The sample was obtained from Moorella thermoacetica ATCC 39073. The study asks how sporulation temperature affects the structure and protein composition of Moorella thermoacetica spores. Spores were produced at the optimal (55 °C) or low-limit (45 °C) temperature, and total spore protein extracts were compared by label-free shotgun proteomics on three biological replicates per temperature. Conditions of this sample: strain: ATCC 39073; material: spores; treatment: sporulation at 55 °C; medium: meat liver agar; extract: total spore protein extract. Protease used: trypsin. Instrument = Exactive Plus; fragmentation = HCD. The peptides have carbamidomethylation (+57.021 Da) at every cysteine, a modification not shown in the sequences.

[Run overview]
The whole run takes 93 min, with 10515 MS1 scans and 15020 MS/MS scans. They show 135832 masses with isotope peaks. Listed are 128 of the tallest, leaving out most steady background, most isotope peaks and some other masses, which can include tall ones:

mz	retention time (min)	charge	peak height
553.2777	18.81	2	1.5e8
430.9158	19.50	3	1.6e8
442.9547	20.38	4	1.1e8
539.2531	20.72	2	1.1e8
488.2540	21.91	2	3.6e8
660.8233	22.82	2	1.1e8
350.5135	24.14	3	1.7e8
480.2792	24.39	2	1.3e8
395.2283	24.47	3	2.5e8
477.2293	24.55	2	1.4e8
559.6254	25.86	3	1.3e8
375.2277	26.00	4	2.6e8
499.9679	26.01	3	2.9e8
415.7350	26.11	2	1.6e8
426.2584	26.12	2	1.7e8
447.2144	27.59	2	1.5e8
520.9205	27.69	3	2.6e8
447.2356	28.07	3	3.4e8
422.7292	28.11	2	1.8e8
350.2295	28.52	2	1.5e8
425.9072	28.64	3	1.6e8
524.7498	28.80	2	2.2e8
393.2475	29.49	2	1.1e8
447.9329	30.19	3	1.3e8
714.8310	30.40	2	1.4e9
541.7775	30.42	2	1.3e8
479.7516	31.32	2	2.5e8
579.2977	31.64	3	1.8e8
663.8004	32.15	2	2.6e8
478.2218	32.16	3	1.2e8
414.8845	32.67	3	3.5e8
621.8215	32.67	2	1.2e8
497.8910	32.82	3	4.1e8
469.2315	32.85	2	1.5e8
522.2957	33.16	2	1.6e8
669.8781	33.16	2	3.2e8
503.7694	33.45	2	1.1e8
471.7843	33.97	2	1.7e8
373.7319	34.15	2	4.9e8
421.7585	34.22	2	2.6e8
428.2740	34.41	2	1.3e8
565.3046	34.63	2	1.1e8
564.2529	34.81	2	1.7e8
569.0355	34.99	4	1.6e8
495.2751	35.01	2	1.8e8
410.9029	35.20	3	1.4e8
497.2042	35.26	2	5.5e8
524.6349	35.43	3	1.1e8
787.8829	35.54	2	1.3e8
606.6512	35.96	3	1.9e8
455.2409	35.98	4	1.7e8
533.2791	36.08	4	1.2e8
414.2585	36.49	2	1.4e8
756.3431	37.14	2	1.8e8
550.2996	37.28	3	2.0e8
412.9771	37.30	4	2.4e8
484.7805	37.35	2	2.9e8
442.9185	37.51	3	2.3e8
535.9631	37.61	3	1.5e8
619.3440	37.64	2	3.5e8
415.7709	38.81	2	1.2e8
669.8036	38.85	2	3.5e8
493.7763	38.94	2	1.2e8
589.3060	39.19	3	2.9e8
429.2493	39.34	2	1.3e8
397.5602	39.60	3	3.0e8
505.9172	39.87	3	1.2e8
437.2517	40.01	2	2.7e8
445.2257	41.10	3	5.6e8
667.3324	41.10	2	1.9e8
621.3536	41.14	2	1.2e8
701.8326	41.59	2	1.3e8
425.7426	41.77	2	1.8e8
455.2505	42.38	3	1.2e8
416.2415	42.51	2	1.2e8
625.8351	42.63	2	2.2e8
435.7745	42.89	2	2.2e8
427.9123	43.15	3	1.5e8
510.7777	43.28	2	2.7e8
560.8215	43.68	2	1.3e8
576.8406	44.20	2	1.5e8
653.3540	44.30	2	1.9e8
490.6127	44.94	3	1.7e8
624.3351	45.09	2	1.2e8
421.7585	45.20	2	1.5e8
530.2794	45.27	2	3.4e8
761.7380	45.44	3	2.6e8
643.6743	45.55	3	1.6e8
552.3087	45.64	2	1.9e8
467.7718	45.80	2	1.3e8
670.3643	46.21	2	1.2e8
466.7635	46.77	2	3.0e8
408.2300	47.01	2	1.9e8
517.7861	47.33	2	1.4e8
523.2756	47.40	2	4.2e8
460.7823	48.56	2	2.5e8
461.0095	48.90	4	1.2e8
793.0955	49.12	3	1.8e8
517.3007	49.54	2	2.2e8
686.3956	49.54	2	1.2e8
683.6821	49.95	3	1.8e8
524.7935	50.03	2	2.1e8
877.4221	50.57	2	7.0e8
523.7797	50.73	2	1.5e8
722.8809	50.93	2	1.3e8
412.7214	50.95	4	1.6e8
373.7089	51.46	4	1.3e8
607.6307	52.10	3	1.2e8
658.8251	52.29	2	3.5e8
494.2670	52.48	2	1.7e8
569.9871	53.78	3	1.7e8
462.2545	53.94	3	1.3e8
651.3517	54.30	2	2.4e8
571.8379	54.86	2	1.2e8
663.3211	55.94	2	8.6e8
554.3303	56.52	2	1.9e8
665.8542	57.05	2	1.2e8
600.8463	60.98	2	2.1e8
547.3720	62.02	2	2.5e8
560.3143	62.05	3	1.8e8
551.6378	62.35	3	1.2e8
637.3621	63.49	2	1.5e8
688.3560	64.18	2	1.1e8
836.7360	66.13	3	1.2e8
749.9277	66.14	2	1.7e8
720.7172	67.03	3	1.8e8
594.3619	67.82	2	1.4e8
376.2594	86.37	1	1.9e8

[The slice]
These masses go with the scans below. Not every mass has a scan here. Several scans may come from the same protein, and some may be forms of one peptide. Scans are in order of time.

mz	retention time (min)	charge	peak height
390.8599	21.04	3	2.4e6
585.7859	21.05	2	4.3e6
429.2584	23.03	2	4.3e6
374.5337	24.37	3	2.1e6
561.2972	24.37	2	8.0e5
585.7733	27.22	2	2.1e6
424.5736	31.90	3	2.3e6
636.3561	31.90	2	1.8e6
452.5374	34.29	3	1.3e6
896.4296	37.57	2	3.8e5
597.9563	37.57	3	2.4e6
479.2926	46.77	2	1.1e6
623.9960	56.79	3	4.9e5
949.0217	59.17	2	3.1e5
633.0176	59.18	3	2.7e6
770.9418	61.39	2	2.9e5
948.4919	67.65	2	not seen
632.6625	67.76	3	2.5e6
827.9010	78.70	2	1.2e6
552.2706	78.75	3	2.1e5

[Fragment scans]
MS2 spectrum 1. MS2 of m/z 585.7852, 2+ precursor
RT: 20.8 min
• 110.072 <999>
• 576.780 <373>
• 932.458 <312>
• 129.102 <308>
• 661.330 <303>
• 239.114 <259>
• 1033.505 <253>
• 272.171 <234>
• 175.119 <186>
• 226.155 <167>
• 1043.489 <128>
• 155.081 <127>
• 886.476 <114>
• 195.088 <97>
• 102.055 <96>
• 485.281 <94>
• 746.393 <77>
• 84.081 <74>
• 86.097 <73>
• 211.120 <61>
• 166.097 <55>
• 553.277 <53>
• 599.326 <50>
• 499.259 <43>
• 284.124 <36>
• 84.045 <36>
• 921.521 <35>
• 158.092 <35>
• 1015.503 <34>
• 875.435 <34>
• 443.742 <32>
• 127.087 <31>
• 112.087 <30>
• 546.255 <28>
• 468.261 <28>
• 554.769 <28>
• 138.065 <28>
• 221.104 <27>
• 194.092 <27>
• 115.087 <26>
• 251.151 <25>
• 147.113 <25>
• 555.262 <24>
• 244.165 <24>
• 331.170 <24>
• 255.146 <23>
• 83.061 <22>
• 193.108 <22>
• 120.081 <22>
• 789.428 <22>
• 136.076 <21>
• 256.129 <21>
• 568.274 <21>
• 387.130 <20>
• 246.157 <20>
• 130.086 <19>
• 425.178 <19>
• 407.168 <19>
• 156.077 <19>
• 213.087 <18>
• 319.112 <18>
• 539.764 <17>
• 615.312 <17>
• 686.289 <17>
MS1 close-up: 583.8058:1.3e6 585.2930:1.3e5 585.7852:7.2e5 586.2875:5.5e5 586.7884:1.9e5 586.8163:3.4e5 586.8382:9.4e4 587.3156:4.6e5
Peak annotations:
84.045: imm. E-18
102.055: imm. E
110.072: imm. H
112.087: imm. R-17
120.081: imm. F
158.092: y_1-17
175.119: y_1
211.120: a_2
221.104: b_2-18
239.114: b_2
246.157: y_2
407.168: b_4-18
425.178: b_4
468.261: y_5-17
485.281: y_5
576.780: parent-18^2
599.326: y_6
686.289: b_6
746.393: y_7
875.435: y_8
932.458: y_9
1015.503: y_10-18
1033.505: y_10
Top hit: HTGEFNPAAAR (prob. 99%)
Source protein: 4Fe-4S ferredoxin, iron-sulfur binding protein (Moth_0721, Q2RKK0)

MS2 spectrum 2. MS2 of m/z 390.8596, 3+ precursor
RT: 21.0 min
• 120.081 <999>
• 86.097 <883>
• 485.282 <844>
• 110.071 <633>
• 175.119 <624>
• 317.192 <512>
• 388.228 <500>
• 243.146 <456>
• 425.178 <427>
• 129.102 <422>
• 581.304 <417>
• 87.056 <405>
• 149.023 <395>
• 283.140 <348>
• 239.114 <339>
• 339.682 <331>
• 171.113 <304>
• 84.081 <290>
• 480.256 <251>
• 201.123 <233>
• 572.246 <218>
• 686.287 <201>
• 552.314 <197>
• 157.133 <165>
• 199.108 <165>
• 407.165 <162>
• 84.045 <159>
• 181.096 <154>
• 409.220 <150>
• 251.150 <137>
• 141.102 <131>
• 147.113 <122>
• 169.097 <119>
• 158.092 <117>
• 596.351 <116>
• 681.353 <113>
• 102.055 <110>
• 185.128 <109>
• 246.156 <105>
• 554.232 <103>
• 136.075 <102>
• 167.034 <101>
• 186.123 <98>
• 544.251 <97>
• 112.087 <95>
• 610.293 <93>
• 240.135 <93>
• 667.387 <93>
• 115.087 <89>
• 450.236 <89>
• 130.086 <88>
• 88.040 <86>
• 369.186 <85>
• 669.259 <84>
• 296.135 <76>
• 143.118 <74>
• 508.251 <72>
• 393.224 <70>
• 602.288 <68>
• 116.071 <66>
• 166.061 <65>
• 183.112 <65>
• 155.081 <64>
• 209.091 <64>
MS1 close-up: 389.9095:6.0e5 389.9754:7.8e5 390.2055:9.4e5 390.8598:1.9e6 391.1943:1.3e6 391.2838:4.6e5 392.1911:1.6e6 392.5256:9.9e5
The same neutral mass as scan 1, at another charge and at about the same time. Shared peaks include scan 1's b_2, b_4, b_6, y_1, y_2 and y_5.
Peak annotations:
84.045: imm. E-18
87.056: imm. N
102.055: imm. E
110.071: imm. H
112.087: imm. R-17
120.081: imm. F
141.102: int(PA-28)
158.092: y_1-17
169.097: int(PA)
175.119: y_1
239.114: b_2
240.135: int(PAA)
243.146: y_5^2
246.156: y_2
283.140: int(NPA)
296.135: b_3
317.192: y_3
388.228: y_4
407.165: b_4-18
425.178: b_4
485.282: y_5
508.251: y_10-18^2
544.251: a_5
554.232: b_5-18
572.246: b_5
669.259: b_6-17
686.287: b_6
Top hit: HTGEFNPAAAR (prob. 99%)
Source protein: 4Fe-4S ferredoxin, iron-sulfur binding protein (Moth_0721, Q2RKK0)

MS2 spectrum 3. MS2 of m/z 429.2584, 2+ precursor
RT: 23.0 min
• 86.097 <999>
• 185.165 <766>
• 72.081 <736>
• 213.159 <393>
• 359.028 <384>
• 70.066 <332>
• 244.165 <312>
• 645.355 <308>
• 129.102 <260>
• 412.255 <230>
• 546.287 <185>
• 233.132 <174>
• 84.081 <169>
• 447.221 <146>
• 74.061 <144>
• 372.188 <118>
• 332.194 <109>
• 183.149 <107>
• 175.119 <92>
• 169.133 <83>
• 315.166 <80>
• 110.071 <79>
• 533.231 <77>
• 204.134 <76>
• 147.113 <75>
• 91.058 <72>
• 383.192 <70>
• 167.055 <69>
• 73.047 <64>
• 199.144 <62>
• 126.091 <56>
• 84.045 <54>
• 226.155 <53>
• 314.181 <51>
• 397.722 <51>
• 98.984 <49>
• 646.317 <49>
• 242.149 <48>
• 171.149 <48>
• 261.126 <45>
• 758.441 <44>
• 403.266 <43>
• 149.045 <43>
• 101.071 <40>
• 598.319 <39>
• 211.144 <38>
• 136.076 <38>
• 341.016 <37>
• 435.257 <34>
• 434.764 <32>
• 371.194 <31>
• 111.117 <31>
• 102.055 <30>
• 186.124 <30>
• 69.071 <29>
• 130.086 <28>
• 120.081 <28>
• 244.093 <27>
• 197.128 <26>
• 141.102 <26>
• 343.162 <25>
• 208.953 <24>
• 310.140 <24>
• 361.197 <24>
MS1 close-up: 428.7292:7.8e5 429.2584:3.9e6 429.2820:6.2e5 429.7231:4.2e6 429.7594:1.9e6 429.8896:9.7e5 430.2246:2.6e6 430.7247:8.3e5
Peak annotations:
72.081: imm. V
84.045: imm. Q-17
84.081: imm. K-17
86.097: imm. L/I
101.071: imm. Q
129.102: y_1-18
130.086: y_1-17
147.113: y_1
171.149: int(VV-28)
185.165: a_2
186.124: y_2-18
199.144: int(VV)
204.134: y_2
213.159: b_2
244.093: int(DQ)
314.181: y_3-18
315.166: y_3-17
332.194: y_3
343.162: int(VDQ)
447.221: y_4
546.287: y_5
645.355: y_6
758.441: y_7
Top hit: VLVVDQGK (prob. 99%)
Source protein: 4Fe-4S ferredoxin, iron-sulfur binding protein (Moth_0721, Q2RKK0)

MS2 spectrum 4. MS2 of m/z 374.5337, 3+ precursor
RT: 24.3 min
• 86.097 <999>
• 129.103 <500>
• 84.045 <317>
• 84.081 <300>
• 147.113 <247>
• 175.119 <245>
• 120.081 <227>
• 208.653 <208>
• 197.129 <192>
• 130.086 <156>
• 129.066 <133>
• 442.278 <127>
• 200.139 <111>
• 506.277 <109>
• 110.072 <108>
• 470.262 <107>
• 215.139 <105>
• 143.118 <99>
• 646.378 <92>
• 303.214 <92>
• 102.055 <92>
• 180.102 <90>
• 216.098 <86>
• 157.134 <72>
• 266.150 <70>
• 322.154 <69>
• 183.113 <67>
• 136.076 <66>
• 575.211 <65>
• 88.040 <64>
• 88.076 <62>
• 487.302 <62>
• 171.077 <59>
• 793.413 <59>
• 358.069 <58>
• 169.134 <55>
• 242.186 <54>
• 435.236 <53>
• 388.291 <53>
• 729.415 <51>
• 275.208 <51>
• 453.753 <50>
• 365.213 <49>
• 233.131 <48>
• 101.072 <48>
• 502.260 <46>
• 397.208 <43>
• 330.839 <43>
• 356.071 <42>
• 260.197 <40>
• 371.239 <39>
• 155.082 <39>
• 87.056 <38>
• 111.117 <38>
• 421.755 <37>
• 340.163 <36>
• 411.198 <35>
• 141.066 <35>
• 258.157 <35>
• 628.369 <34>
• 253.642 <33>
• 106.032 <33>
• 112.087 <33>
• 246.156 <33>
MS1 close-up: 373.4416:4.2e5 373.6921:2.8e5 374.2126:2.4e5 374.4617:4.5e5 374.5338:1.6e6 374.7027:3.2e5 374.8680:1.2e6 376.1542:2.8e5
Peak annotations:
84.045: imm. E-18
84.081: imm. K-17
86.097: imm. L/I
87.056: imm. N
102.055: imm. E
129.103: y_1-18
130.086: y_1-17
147.113: y_1
216.098: b_2
275.208: y_2
365.213: y_6-64^2
388.291: y_3
397.208: y_6^2
421.755: y_7-64^2
453.753: y_7^2
502.260: y_8-17^2
628.369: y_5-18
646.378: y_5
729.415: y_6-64
793.413: y_6
Top hit: TNLM[+15.9949]EELKK (prob. 99%)
Source protein: Signal recognition particle receptor FtsY (ftsY, Q2RJW2)

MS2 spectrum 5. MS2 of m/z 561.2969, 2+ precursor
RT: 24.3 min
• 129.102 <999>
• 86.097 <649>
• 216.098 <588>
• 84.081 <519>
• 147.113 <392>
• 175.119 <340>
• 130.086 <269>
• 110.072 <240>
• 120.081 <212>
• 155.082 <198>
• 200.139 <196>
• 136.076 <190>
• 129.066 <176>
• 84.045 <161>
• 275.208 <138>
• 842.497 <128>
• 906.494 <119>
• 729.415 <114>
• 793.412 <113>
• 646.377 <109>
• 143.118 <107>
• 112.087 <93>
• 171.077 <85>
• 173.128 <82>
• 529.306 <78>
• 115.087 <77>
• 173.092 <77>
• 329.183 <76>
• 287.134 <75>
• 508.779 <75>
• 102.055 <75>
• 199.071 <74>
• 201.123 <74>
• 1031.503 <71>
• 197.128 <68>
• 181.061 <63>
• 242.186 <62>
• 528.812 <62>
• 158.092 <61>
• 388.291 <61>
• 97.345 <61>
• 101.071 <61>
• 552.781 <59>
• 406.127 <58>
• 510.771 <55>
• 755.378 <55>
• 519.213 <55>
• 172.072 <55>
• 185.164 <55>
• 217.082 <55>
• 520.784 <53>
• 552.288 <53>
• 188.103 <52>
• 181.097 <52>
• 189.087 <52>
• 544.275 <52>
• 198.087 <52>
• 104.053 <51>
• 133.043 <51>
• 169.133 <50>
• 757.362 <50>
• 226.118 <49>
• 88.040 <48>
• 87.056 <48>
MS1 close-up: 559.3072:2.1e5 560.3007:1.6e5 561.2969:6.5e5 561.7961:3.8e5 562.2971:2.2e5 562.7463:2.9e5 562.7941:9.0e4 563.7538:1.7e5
Same neutral mass as scan 4, in a different charge state and at about the same time. Recurring here: scan 4's b_2, y_1, y_2, y_3, y_5 and y_6.
Peak annotations:
84.045: imm. E-18
84.081: imm. K-17
86.097: imm. L/I
87.056: imm. N
102.055: imm. E
104.053: imm. M
129.102: y_1-18
130.086: y_1-17
147.113: y_1
188.103: a_2
198.087: b_2-18
199.071: b_2-17
216.098: b_2
275.208: y_2
329.183: b_3
388.291: y_3
406.127: int(M[+15.9949]EE)
510.771: y_8^2
519.213: int(LM[+15.9949]EE)
552.288: parent-18^2
552.781: parent-17^2
646.377: y_5
729.415: y_6-64
793.412: y_6
842.497: y_7-64
906.494: y_7
Top hit: TNLM[+15.9949]EELKK (prob. 99%)
Source protein: Signal recognition particle receptor FtsY (ftsY, Q2RJW2)

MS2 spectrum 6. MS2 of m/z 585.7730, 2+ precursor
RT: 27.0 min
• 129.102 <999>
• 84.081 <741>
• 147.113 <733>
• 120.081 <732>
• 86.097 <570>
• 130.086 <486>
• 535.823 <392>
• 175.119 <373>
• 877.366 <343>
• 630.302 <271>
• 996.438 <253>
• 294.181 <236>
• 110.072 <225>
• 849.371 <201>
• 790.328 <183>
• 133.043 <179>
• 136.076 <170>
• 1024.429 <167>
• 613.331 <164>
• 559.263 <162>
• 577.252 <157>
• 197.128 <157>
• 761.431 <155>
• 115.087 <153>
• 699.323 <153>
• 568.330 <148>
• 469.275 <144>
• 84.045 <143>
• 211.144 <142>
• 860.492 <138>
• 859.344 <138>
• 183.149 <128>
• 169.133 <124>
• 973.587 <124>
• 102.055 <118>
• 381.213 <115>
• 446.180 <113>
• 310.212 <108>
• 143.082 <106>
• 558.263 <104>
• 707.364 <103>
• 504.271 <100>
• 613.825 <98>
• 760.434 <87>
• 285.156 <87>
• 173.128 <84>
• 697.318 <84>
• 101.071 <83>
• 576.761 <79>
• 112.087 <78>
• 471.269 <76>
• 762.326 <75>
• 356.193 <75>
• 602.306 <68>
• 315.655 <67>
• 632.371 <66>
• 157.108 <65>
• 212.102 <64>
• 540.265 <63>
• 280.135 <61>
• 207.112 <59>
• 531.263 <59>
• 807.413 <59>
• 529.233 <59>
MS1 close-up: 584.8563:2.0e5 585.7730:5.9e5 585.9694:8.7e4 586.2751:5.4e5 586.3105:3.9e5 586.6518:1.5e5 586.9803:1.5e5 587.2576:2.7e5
Peak annotations:
84.045: imm. E-18
84.081: imm. K-17
86.097: imm. L/I
102.055: imm. E
112.087: imm. R-17
120.081: imm. F
129.102: y_1-18
130.086: y_1-17
133.043: imm. C(cam)
147.113: y_1
280.135: b_4^2
294.181: y_2
315.655: b_5^2
381.213: y_3
446.180: b_3
559.263: b_4
576.761: parent-18^2
602.306: a_5
630.302: b_5
790.328: b_6
849.371: a_7
877.366: b_7
996.438: y_8-18
1024.429: b_8
Top hit: RCELACSFK (prob. 99%)
Source protein: 4Fe-4S ferredoxin, iron-sulfur binding protein (Moth_0721, Q2RKK0)

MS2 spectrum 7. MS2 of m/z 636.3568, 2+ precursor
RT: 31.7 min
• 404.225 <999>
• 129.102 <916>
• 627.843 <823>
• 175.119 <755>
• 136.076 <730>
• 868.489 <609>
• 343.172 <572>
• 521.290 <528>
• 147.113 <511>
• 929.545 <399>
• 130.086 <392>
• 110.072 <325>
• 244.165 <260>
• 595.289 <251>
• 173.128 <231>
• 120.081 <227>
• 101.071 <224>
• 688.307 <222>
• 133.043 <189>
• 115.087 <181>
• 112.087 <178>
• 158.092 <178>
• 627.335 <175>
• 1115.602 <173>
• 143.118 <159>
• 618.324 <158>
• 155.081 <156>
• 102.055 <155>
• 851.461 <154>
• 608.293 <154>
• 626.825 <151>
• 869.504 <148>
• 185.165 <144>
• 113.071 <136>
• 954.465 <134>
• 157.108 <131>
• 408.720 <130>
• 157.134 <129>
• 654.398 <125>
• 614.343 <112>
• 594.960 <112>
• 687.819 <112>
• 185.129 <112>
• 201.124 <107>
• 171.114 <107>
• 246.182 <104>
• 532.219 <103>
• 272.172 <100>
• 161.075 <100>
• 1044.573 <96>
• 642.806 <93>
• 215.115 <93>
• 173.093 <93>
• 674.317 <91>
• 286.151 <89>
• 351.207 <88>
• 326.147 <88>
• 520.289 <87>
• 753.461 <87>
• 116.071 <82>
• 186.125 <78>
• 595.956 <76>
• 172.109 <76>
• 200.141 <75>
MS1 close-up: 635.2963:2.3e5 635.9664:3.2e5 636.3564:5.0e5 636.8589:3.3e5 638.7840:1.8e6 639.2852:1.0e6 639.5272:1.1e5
Peak annotations:
112.087: imm. R-17
157.108: y_1-18
158.092: y_1-17
175.119: y_1
215.115: y_2-17
286.151: y_3-17
326.147: b_3-17
343.172: b_3
404.225: y_4
618.324: y_6
627.843: parent-17^2
654.398: b_6
753.461: b_7
851.461: b_8-17
868.489: b_8
929.545: y_9
1044.573: y_10
1115.602: y_11
Top hit: RADVVLVDTAGR (prob. 99%)
Source protein: Signal recognition particle receptor FtsY (ftsY, Q2RJW2)

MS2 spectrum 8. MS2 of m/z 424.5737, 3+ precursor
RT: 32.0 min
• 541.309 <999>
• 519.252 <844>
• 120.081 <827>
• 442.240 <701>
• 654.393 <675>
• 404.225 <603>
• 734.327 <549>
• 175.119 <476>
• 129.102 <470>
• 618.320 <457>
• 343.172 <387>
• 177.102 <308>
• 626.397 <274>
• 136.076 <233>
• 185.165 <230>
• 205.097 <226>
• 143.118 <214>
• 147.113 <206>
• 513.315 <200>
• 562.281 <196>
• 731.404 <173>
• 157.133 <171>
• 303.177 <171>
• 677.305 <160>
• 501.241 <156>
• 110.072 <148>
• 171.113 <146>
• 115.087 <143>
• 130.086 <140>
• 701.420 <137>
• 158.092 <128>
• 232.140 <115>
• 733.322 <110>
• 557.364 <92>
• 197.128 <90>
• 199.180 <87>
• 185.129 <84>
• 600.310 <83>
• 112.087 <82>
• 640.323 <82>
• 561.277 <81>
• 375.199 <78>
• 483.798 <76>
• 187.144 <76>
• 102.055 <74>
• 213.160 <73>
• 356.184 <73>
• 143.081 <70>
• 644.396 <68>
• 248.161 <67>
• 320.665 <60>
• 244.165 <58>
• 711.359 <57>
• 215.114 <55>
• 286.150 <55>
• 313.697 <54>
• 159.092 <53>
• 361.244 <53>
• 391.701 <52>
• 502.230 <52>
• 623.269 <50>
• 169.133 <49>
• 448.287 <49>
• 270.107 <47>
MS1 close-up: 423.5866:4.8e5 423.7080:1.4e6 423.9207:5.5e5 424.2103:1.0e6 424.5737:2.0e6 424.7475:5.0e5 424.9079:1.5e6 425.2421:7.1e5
The same neutral mass as scan 7, at another charge and at about the same time. Shared peaks include scan 7's b_3, b_6, y_1, y_4 and y_6.
Peak annotations:
112.087: imm. R-17
158.092: y_1-17
175.119: y_1
185.165: int(VL-28)
213.160: int(VL)
215.114: y_2-17
232.140: y_2
286.150: y_3-17
303.177: y_3
343.172: b_3
404.225: y_4
442.240: b_4
501.241: y_5-18
502.230: y_5-17
513.315: a_5
519.252: y_5
541.309: b_5
600.310: y_6-18
618.320: y_6
626.397: a_6
654.393: b_6
731.404: y_7
Top hit: RADVVLVDTAGR (prob. 99%)
Source protein: Signal recognition particle receptor FtsY (ftsY, Q2RJW2)

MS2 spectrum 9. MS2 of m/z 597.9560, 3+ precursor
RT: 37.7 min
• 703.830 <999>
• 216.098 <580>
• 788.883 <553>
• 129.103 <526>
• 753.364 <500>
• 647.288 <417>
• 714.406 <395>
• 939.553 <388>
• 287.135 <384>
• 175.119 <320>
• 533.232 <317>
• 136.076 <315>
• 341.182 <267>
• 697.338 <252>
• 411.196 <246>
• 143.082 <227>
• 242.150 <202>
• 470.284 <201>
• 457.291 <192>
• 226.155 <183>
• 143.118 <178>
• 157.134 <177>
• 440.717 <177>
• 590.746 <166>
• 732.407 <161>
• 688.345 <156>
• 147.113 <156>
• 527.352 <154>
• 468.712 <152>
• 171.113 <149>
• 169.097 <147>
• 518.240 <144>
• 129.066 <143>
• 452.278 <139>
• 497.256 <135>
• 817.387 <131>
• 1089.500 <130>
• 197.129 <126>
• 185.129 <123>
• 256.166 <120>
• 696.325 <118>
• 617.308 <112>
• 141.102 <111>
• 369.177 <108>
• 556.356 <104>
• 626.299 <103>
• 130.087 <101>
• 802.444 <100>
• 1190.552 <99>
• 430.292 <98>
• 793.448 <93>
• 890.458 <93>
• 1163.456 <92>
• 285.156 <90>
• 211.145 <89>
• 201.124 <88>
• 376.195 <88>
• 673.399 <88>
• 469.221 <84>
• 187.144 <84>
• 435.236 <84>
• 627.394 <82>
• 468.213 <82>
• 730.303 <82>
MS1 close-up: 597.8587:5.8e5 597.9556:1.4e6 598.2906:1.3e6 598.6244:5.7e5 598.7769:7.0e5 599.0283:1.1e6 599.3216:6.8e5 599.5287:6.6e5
Peak annotations:
175.119: y_1
216.098: b_2
285.156: int(NAV)
287.135: b_3
369.177: b_4-17
411.196: y_6^2
468.712: y_7^2
533.232: y_8^2
590.746: y_9^2
647.288: y_10^2
703.830: y_11^2
753.364: y_12^2
788.883: y_13^2
1163.456: y_9-17
Top hit: TNAVIIDEDRCIGCR (prob. 99%)
Source protein: 4Fe-4S ferredoxin, iron-sulfur binding protein (Moth_0721, Q2RKK0)

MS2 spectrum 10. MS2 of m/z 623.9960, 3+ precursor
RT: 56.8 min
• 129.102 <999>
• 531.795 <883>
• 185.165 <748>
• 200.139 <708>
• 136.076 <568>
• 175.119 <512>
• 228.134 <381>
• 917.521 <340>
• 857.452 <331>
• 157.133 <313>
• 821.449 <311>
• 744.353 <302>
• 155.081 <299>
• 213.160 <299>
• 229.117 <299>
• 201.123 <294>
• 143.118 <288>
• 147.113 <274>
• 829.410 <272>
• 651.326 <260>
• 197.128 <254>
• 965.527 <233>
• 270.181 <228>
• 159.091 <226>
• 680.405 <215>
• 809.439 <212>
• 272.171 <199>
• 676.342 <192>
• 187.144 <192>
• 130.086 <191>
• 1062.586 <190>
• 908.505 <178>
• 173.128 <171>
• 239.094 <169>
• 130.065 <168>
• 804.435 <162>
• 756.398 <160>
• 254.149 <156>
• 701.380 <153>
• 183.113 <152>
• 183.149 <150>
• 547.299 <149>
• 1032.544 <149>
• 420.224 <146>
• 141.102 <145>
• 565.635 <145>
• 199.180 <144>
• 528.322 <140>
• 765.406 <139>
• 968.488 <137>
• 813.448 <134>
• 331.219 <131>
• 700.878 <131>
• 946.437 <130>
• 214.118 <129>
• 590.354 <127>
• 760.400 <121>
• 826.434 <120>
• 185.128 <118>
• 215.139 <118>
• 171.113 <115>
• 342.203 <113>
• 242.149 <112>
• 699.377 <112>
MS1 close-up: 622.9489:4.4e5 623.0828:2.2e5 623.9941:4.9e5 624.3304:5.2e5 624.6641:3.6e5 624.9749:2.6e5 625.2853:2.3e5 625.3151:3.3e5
Peak annotations:
175.119: y_1
185.165: a_2
213.160: b_2
228.134: int(GLG)
270.181: b_3
272.171: y_2
547.299: y_4
651.326: y_11^2
676.342: y_5
744.353: y_13^2
804.435: y_6
829.410: y_15^2
917.521: y_7
1032.544: y_8
Top hit: LVGLGEGPDDLKEFQPR (prob. 99%)
Source protein: Signal recognition particle receptor FtsY (ftsY, Q2RJW2)

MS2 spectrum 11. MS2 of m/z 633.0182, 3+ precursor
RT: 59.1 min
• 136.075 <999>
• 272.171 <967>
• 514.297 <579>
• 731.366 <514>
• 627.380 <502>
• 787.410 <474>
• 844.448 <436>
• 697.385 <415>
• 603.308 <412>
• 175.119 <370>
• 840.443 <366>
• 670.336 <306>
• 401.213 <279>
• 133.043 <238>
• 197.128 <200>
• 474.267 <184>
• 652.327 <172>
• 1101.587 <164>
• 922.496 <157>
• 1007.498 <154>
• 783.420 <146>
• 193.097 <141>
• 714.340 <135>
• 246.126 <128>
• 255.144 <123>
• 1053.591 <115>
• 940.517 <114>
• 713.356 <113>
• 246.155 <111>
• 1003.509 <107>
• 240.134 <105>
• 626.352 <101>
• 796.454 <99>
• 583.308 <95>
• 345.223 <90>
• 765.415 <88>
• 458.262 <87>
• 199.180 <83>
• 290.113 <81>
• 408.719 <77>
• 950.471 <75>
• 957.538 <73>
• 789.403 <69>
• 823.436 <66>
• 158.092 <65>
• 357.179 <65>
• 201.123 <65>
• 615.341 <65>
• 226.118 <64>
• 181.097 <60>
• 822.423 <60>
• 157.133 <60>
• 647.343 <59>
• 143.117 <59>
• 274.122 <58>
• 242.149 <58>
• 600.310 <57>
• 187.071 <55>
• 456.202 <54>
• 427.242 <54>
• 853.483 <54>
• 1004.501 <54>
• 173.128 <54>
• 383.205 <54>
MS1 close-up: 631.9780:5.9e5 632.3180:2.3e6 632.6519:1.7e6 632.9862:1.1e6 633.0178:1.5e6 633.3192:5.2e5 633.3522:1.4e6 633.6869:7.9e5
Peak annotations:
158.092: y_1-17
175.119: y_1
240.134: int(PAA)
242.149: int(AAV)
246.155: y_2
345.223: y_3
357.179: y_6-18^2
427.242: b_9^2
458.262: b_4
474.267: y_4
603.308: y_5
626.352: b_6
697.385: b_7
713.356: y_6-18
714.340: y_6-17
731.366: y_6
796.454: b_8
844.448: y_7
853.483: b_9
922.496: b_10-18
957.538: y_8
1053.591: b_11
1101.587: y_10
Top hit: KITDPAAVGSLLQEEVAR (prob. 99%)
Source protein: Signal recognition particle receptor FtsY (ftsY, Q2RJW2)

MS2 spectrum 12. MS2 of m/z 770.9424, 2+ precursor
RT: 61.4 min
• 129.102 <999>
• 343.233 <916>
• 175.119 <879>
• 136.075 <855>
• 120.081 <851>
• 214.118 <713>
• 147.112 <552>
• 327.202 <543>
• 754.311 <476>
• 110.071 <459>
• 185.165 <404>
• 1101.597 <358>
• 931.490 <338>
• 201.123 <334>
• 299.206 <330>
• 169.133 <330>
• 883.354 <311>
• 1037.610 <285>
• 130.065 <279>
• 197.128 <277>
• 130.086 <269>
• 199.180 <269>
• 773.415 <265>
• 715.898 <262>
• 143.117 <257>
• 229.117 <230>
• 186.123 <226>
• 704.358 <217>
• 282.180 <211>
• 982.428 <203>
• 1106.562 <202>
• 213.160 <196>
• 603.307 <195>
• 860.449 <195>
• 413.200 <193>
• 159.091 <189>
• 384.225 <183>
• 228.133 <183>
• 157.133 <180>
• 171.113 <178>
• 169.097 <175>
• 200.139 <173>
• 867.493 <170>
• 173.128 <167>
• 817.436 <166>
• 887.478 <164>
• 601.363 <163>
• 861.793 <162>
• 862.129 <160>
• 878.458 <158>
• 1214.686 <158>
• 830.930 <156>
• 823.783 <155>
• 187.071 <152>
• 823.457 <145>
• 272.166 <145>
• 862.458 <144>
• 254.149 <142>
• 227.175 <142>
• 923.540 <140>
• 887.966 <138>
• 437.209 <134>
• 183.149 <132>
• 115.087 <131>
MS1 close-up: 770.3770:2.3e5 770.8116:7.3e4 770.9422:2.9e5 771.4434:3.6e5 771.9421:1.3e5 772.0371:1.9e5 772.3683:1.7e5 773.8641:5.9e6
Peak annotations:
129.102: y_1-18
130.086: y_1-17
147.112: y_1
186.123: a_3
214.118: b_3
299.206: a_4
327.202: b_4
343.233: y_3
860.449: y_8
867.493: y_9-64
931.490: y_9
1101.597: y_11
1214.686: y_12
Top hit: GGVILGIAAEM[+15.9949]GIPVK (prob. 90%)
Source protein: Signal recognition particle receptor FtsY (ftsY, Q2RJW2)

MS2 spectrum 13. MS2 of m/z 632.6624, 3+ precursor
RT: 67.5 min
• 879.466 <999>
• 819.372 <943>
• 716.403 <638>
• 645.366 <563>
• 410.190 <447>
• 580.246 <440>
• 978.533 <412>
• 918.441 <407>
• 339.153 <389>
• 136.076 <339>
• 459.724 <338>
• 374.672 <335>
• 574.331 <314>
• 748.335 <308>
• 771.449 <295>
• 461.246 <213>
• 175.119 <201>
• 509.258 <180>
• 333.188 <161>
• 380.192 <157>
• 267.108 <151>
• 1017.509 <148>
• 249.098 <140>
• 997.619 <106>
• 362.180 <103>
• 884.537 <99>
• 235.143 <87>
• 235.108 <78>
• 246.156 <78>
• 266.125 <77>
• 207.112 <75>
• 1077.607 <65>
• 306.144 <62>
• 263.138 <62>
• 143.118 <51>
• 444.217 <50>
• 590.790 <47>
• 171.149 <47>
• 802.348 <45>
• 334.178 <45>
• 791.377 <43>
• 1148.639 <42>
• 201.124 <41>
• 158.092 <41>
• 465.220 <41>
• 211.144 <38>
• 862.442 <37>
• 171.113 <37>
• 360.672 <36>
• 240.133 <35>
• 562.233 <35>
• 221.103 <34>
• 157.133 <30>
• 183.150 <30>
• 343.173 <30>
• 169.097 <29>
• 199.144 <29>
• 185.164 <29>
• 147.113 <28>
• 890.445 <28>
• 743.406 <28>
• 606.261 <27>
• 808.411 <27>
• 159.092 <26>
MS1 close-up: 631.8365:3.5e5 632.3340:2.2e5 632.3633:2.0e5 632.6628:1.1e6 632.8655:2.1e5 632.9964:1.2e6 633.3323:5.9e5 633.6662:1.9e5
Peak annotations:
136.076: imm. Y
143.118: int(AV-28)
158.092: y_1-17
169.097: int(PA)
171.113: int(AV)
171.149: int(VV-28)
175.119: y_1
199.144: int(VV)
207.112: int(YA-28)
235.108: int(YA)
235.143: int(VY-28)
240.133: int(PAA)
246.156: y_2
249.098: b_2-17
263.138: int(VY)
266.125: b_2
306.144: int(YAA)
333.188: y_3
334.178: int(VYA)
339.153: b_7^2
374.672: b_8^2
410.190: b_9^2
444.217: y_4-17
459.724: b_10^2
461.246: y_4
465.220: b_5
509.258: b_11^2
562.233: b_6-18
574.331: y_5
580.246: b_6
590.790: b_12^2
645.366: y_6
716.403: y_7
748.335: b_8
791.377: a_9
802.348: b_9-17
819.372: b_9
862.442: y_8-17
879.466: y_8
890.445: a_10
918.441: b_10
978.533: y_9
1017.509: b_11
1077.607: y_10
1148.639: y_11
Top hit: HQAGADPAAVVYAAIQSAR (prob. 99%)
Source protein: Signal recognition particle receptor FtsY (ftsY, Q2RJW2)

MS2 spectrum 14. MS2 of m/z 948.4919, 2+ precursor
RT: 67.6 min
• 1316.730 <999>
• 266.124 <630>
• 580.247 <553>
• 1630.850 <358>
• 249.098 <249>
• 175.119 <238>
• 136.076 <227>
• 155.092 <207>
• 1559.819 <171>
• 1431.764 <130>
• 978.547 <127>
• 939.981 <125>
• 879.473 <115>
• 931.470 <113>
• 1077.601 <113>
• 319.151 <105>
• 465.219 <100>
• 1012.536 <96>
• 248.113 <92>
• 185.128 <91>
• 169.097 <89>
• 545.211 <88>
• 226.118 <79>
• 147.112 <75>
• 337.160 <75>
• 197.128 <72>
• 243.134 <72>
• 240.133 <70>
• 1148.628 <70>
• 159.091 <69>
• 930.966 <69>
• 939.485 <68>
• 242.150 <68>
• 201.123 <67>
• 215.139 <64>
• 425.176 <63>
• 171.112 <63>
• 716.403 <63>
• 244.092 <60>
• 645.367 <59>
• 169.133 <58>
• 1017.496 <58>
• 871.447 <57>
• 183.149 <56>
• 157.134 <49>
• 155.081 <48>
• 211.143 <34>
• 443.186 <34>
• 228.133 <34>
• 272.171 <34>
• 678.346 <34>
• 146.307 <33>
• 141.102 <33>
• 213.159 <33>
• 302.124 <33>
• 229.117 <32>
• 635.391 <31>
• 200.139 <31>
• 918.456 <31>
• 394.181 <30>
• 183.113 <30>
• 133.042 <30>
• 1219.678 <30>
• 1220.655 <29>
The same neutral mass as scan 13, at another charge and at about the same time. Recurring here: scan 13's b_11, y_1, y_6, y_7, y_8, y_9, y_10 and y_11.
Peak annotations:
136.076: imm. Y
141.102: int(PA-28)
157.134: int(AI-28)
169.097: int(PA)
171.112: int(AV)
175.119: y_1
185.128: int(AI)
240.133: int(PAA)
242.150: int(IQ)
244.092: int(GAD)
248.113: b_2-18
249.098: b_2-17
266.124: b_2
319.151: b_3-18
337.160: b_3
394.181: b_4
465.219: b_5
580.247: b_6
645.367: y_6
716.403: y_7
871.447: y_18-17^2
879.473: y_8
939.485: parent-18^2
939.981: parent-17^2
978.547: y_9
1017.496: b_11
1077.601: y_10
1148.628: y_11
1219.678: y_12
1316.730: y_13
1431.764: y_14
1559.819: y_16
1630.850: y_17
Top hit: HQAGADPAAVVYAAIQSAR (prob. 99%)
Source protein: Signal recognition particle receptor FtsY (ftsY, Q2RJW2)

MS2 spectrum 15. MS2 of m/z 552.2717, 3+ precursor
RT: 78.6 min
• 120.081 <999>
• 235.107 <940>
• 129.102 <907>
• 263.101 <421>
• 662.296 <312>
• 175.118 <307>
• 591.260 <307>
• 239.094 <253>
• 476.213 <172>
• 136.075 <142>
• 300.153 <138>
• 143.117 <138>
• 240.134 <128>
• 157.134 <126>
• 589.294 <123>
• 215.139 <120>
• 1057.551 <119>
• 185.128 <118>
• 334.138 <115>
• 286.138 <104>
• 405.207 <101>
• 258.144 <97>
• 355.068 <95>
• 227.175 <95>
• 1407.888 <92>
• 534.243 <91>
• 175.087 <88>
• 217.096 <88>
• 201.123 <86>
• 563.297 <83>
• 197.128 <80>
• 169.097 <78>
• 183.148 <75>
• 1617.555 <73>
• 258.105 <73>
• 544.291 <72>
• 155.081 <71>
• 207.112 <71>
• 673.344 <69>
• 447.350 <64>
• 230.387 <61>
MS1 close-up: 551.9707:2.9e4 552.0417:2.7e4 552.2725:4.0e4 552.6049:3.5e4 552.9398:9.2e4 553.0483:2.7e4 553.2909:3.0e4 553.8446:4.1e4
Peak annotations:
120.081: imm. F
157.134: int(AL-28)
185.128: int(AL)
235.107: a_2
240.134: int(EK-18)
258.105: int(AGE)
258.144: int(EK)
263.101: b_2
334.138: b_3
476.213: b_5
534.243: y_4
589.294: b_6
591.260: y_5
662.296: y_6
Top hit: DFAAALFSGLAGEKEE (prob. 90%)
Source protein: Signal recognition particle receptor FtsY (ftsY, Q2RJW2)

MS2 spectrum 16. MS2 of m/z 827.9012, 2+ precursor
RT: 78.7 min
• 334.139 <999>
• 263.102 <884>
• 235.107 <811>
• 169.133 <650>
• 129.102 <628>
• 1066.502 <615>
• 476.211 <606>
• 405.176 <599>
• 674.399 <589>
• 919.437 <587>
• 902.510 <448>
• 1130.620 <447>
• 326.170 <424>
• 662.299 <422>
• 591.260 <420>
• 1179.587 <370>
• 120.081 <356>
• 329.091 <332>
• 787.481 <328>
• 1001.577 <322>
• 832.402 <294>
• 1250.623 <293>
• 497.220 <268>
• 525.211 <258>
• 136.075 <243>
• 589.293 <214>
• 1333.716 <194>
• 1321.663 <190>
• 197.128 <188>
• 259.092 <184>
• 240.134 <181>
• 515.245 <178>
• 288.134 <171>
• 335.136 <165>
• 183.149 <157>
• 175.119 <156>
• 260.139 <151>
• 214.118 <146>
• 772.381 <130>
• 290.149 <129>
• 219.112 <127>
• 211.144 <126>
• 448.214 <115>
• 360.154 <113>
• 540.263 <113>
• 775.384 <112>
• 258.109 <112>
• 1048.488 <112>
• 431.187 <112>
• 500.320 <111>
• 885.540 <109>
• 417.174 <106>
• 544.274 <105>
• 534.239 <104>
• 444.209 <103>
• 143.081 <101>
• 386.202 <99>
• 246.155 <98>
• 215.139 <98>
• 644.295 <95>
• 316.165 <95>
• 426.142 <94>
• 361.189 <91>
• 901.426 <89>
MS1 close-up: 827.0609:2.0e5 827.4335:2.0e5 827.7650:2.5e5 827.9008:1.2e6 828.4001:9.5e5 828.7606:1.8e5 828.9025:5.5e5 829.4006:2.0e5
The same neutral mass as scan 15, at another charge and at about the same time. Shared peaks include scan 15's b_2, b_3, b_5, b_6, y_4, y_5 and y_6.
Peak annotations:
120.081: imm. F
143.081: int(AA)
214.118: int(AAA)
219.112: int(FA)
235.107: a_2
258.109: int(AGE)
259.092: y_2-18
263.102: b_2
290.149: int(FAA)
334.139: b_3
361.189: int(FAAA)
386.202: int(AGEK)
405.176: b_4
444.209: int(GEKE)
448.214: a_5
476.211: b_5
534.239: y_4
589.293: b_6
591.260: y_5
662.299: y_6
775.384: y_7
832.402: y_8
901.426: y_9-18
919.437: y_9
1048.488: y_10-18
1066.502: y_10
1179.587: y_11
1321.663: y_13
Top hit: DFAAALFSGLAGEKEE (prob. 99%)
Source protein: Signal recognition particle receptor FtsY (ftsY, Q2RJW2)

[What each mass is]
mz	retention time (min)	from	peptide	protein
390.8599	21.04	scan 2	HTGEFNPAAAR	4Fe-4S ferredoxin, iron-sulfur binding protein (Q2RKK0)
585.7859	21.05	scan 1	HTGEFNPAAAR	4Fe-4S ferredoxin, iron-sulfur binding protein (Q2RKK0)
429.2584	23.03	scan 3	VLVVDQGK	4Fe-4S ferredoxin, iron-sulfur binding protein (Q2RKK0)
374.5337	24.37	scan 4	TNLM[+15.9949]EELKK	ftsY
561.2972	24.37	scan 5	TNLM[+15.9949]EELKK	ftsY
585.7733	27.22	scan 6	RCELACSFK	4Fe-4S ferredoxin, iron-sulfur binding protein (Q2RKK0)
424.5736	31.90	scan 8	RADVVLVDTAGR	ftsY
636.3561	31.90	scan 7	RADVVLVDTAGR	ftsY
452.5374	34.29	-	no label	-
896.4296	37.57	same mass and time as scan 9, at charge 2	TNAVIIDEDRCIGCR	4Fe-4S ferredoxin, iron-sulfur binding protein (Q2RKK0)
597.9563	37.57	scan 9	TNAVIIDEDRCIGCR	4Fe-4S ferredoxin, iron-sulfur binding protein (Q2RKK0)
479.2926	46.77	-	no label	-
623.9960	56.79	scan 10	LVGLGEGPDDLKEFQPR	ftsY
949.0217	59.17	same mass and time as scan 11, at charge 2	KITDPAAVGSLLQEEVAR	ftsY
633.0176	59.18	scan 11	KITDPAAVGSLLQEEVAR	ftsY
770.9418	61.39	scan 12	GGVILGIAAEM[+15.9949]GIPVK	ftsY
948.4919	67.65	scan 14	HQAGADPAAVVYAAIQSAR	ftsY
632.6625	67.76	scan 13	HQAGADPAAVVYAAIQSAR	ftsY
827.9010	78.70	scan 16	DFAAALFSGLAGEKEE	ftsY
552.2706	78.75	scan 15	DFAAALFSGLAGEKEE	ftsY

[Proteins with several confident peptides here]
- Scans 1, 2, 3, 6 and 9: 4 peptides of 4Fe-4S ferredoxin, iron-sulfur binding protein (Moth_0721, Q2RKK0). These scans cover residues 4-11, 17-36 and 76-90 of its 159 residues.
- Scans 4, 5, 7, 8, 10, 11, 12, 13, 14, 15 and 16: 7 peptides of Signal recognition particle receptor FtsY (ftsY, Q2RJW2). These scans cover residues 69-86, 163-181, 184-195, 200-208 and 263-311 of its 311 residues.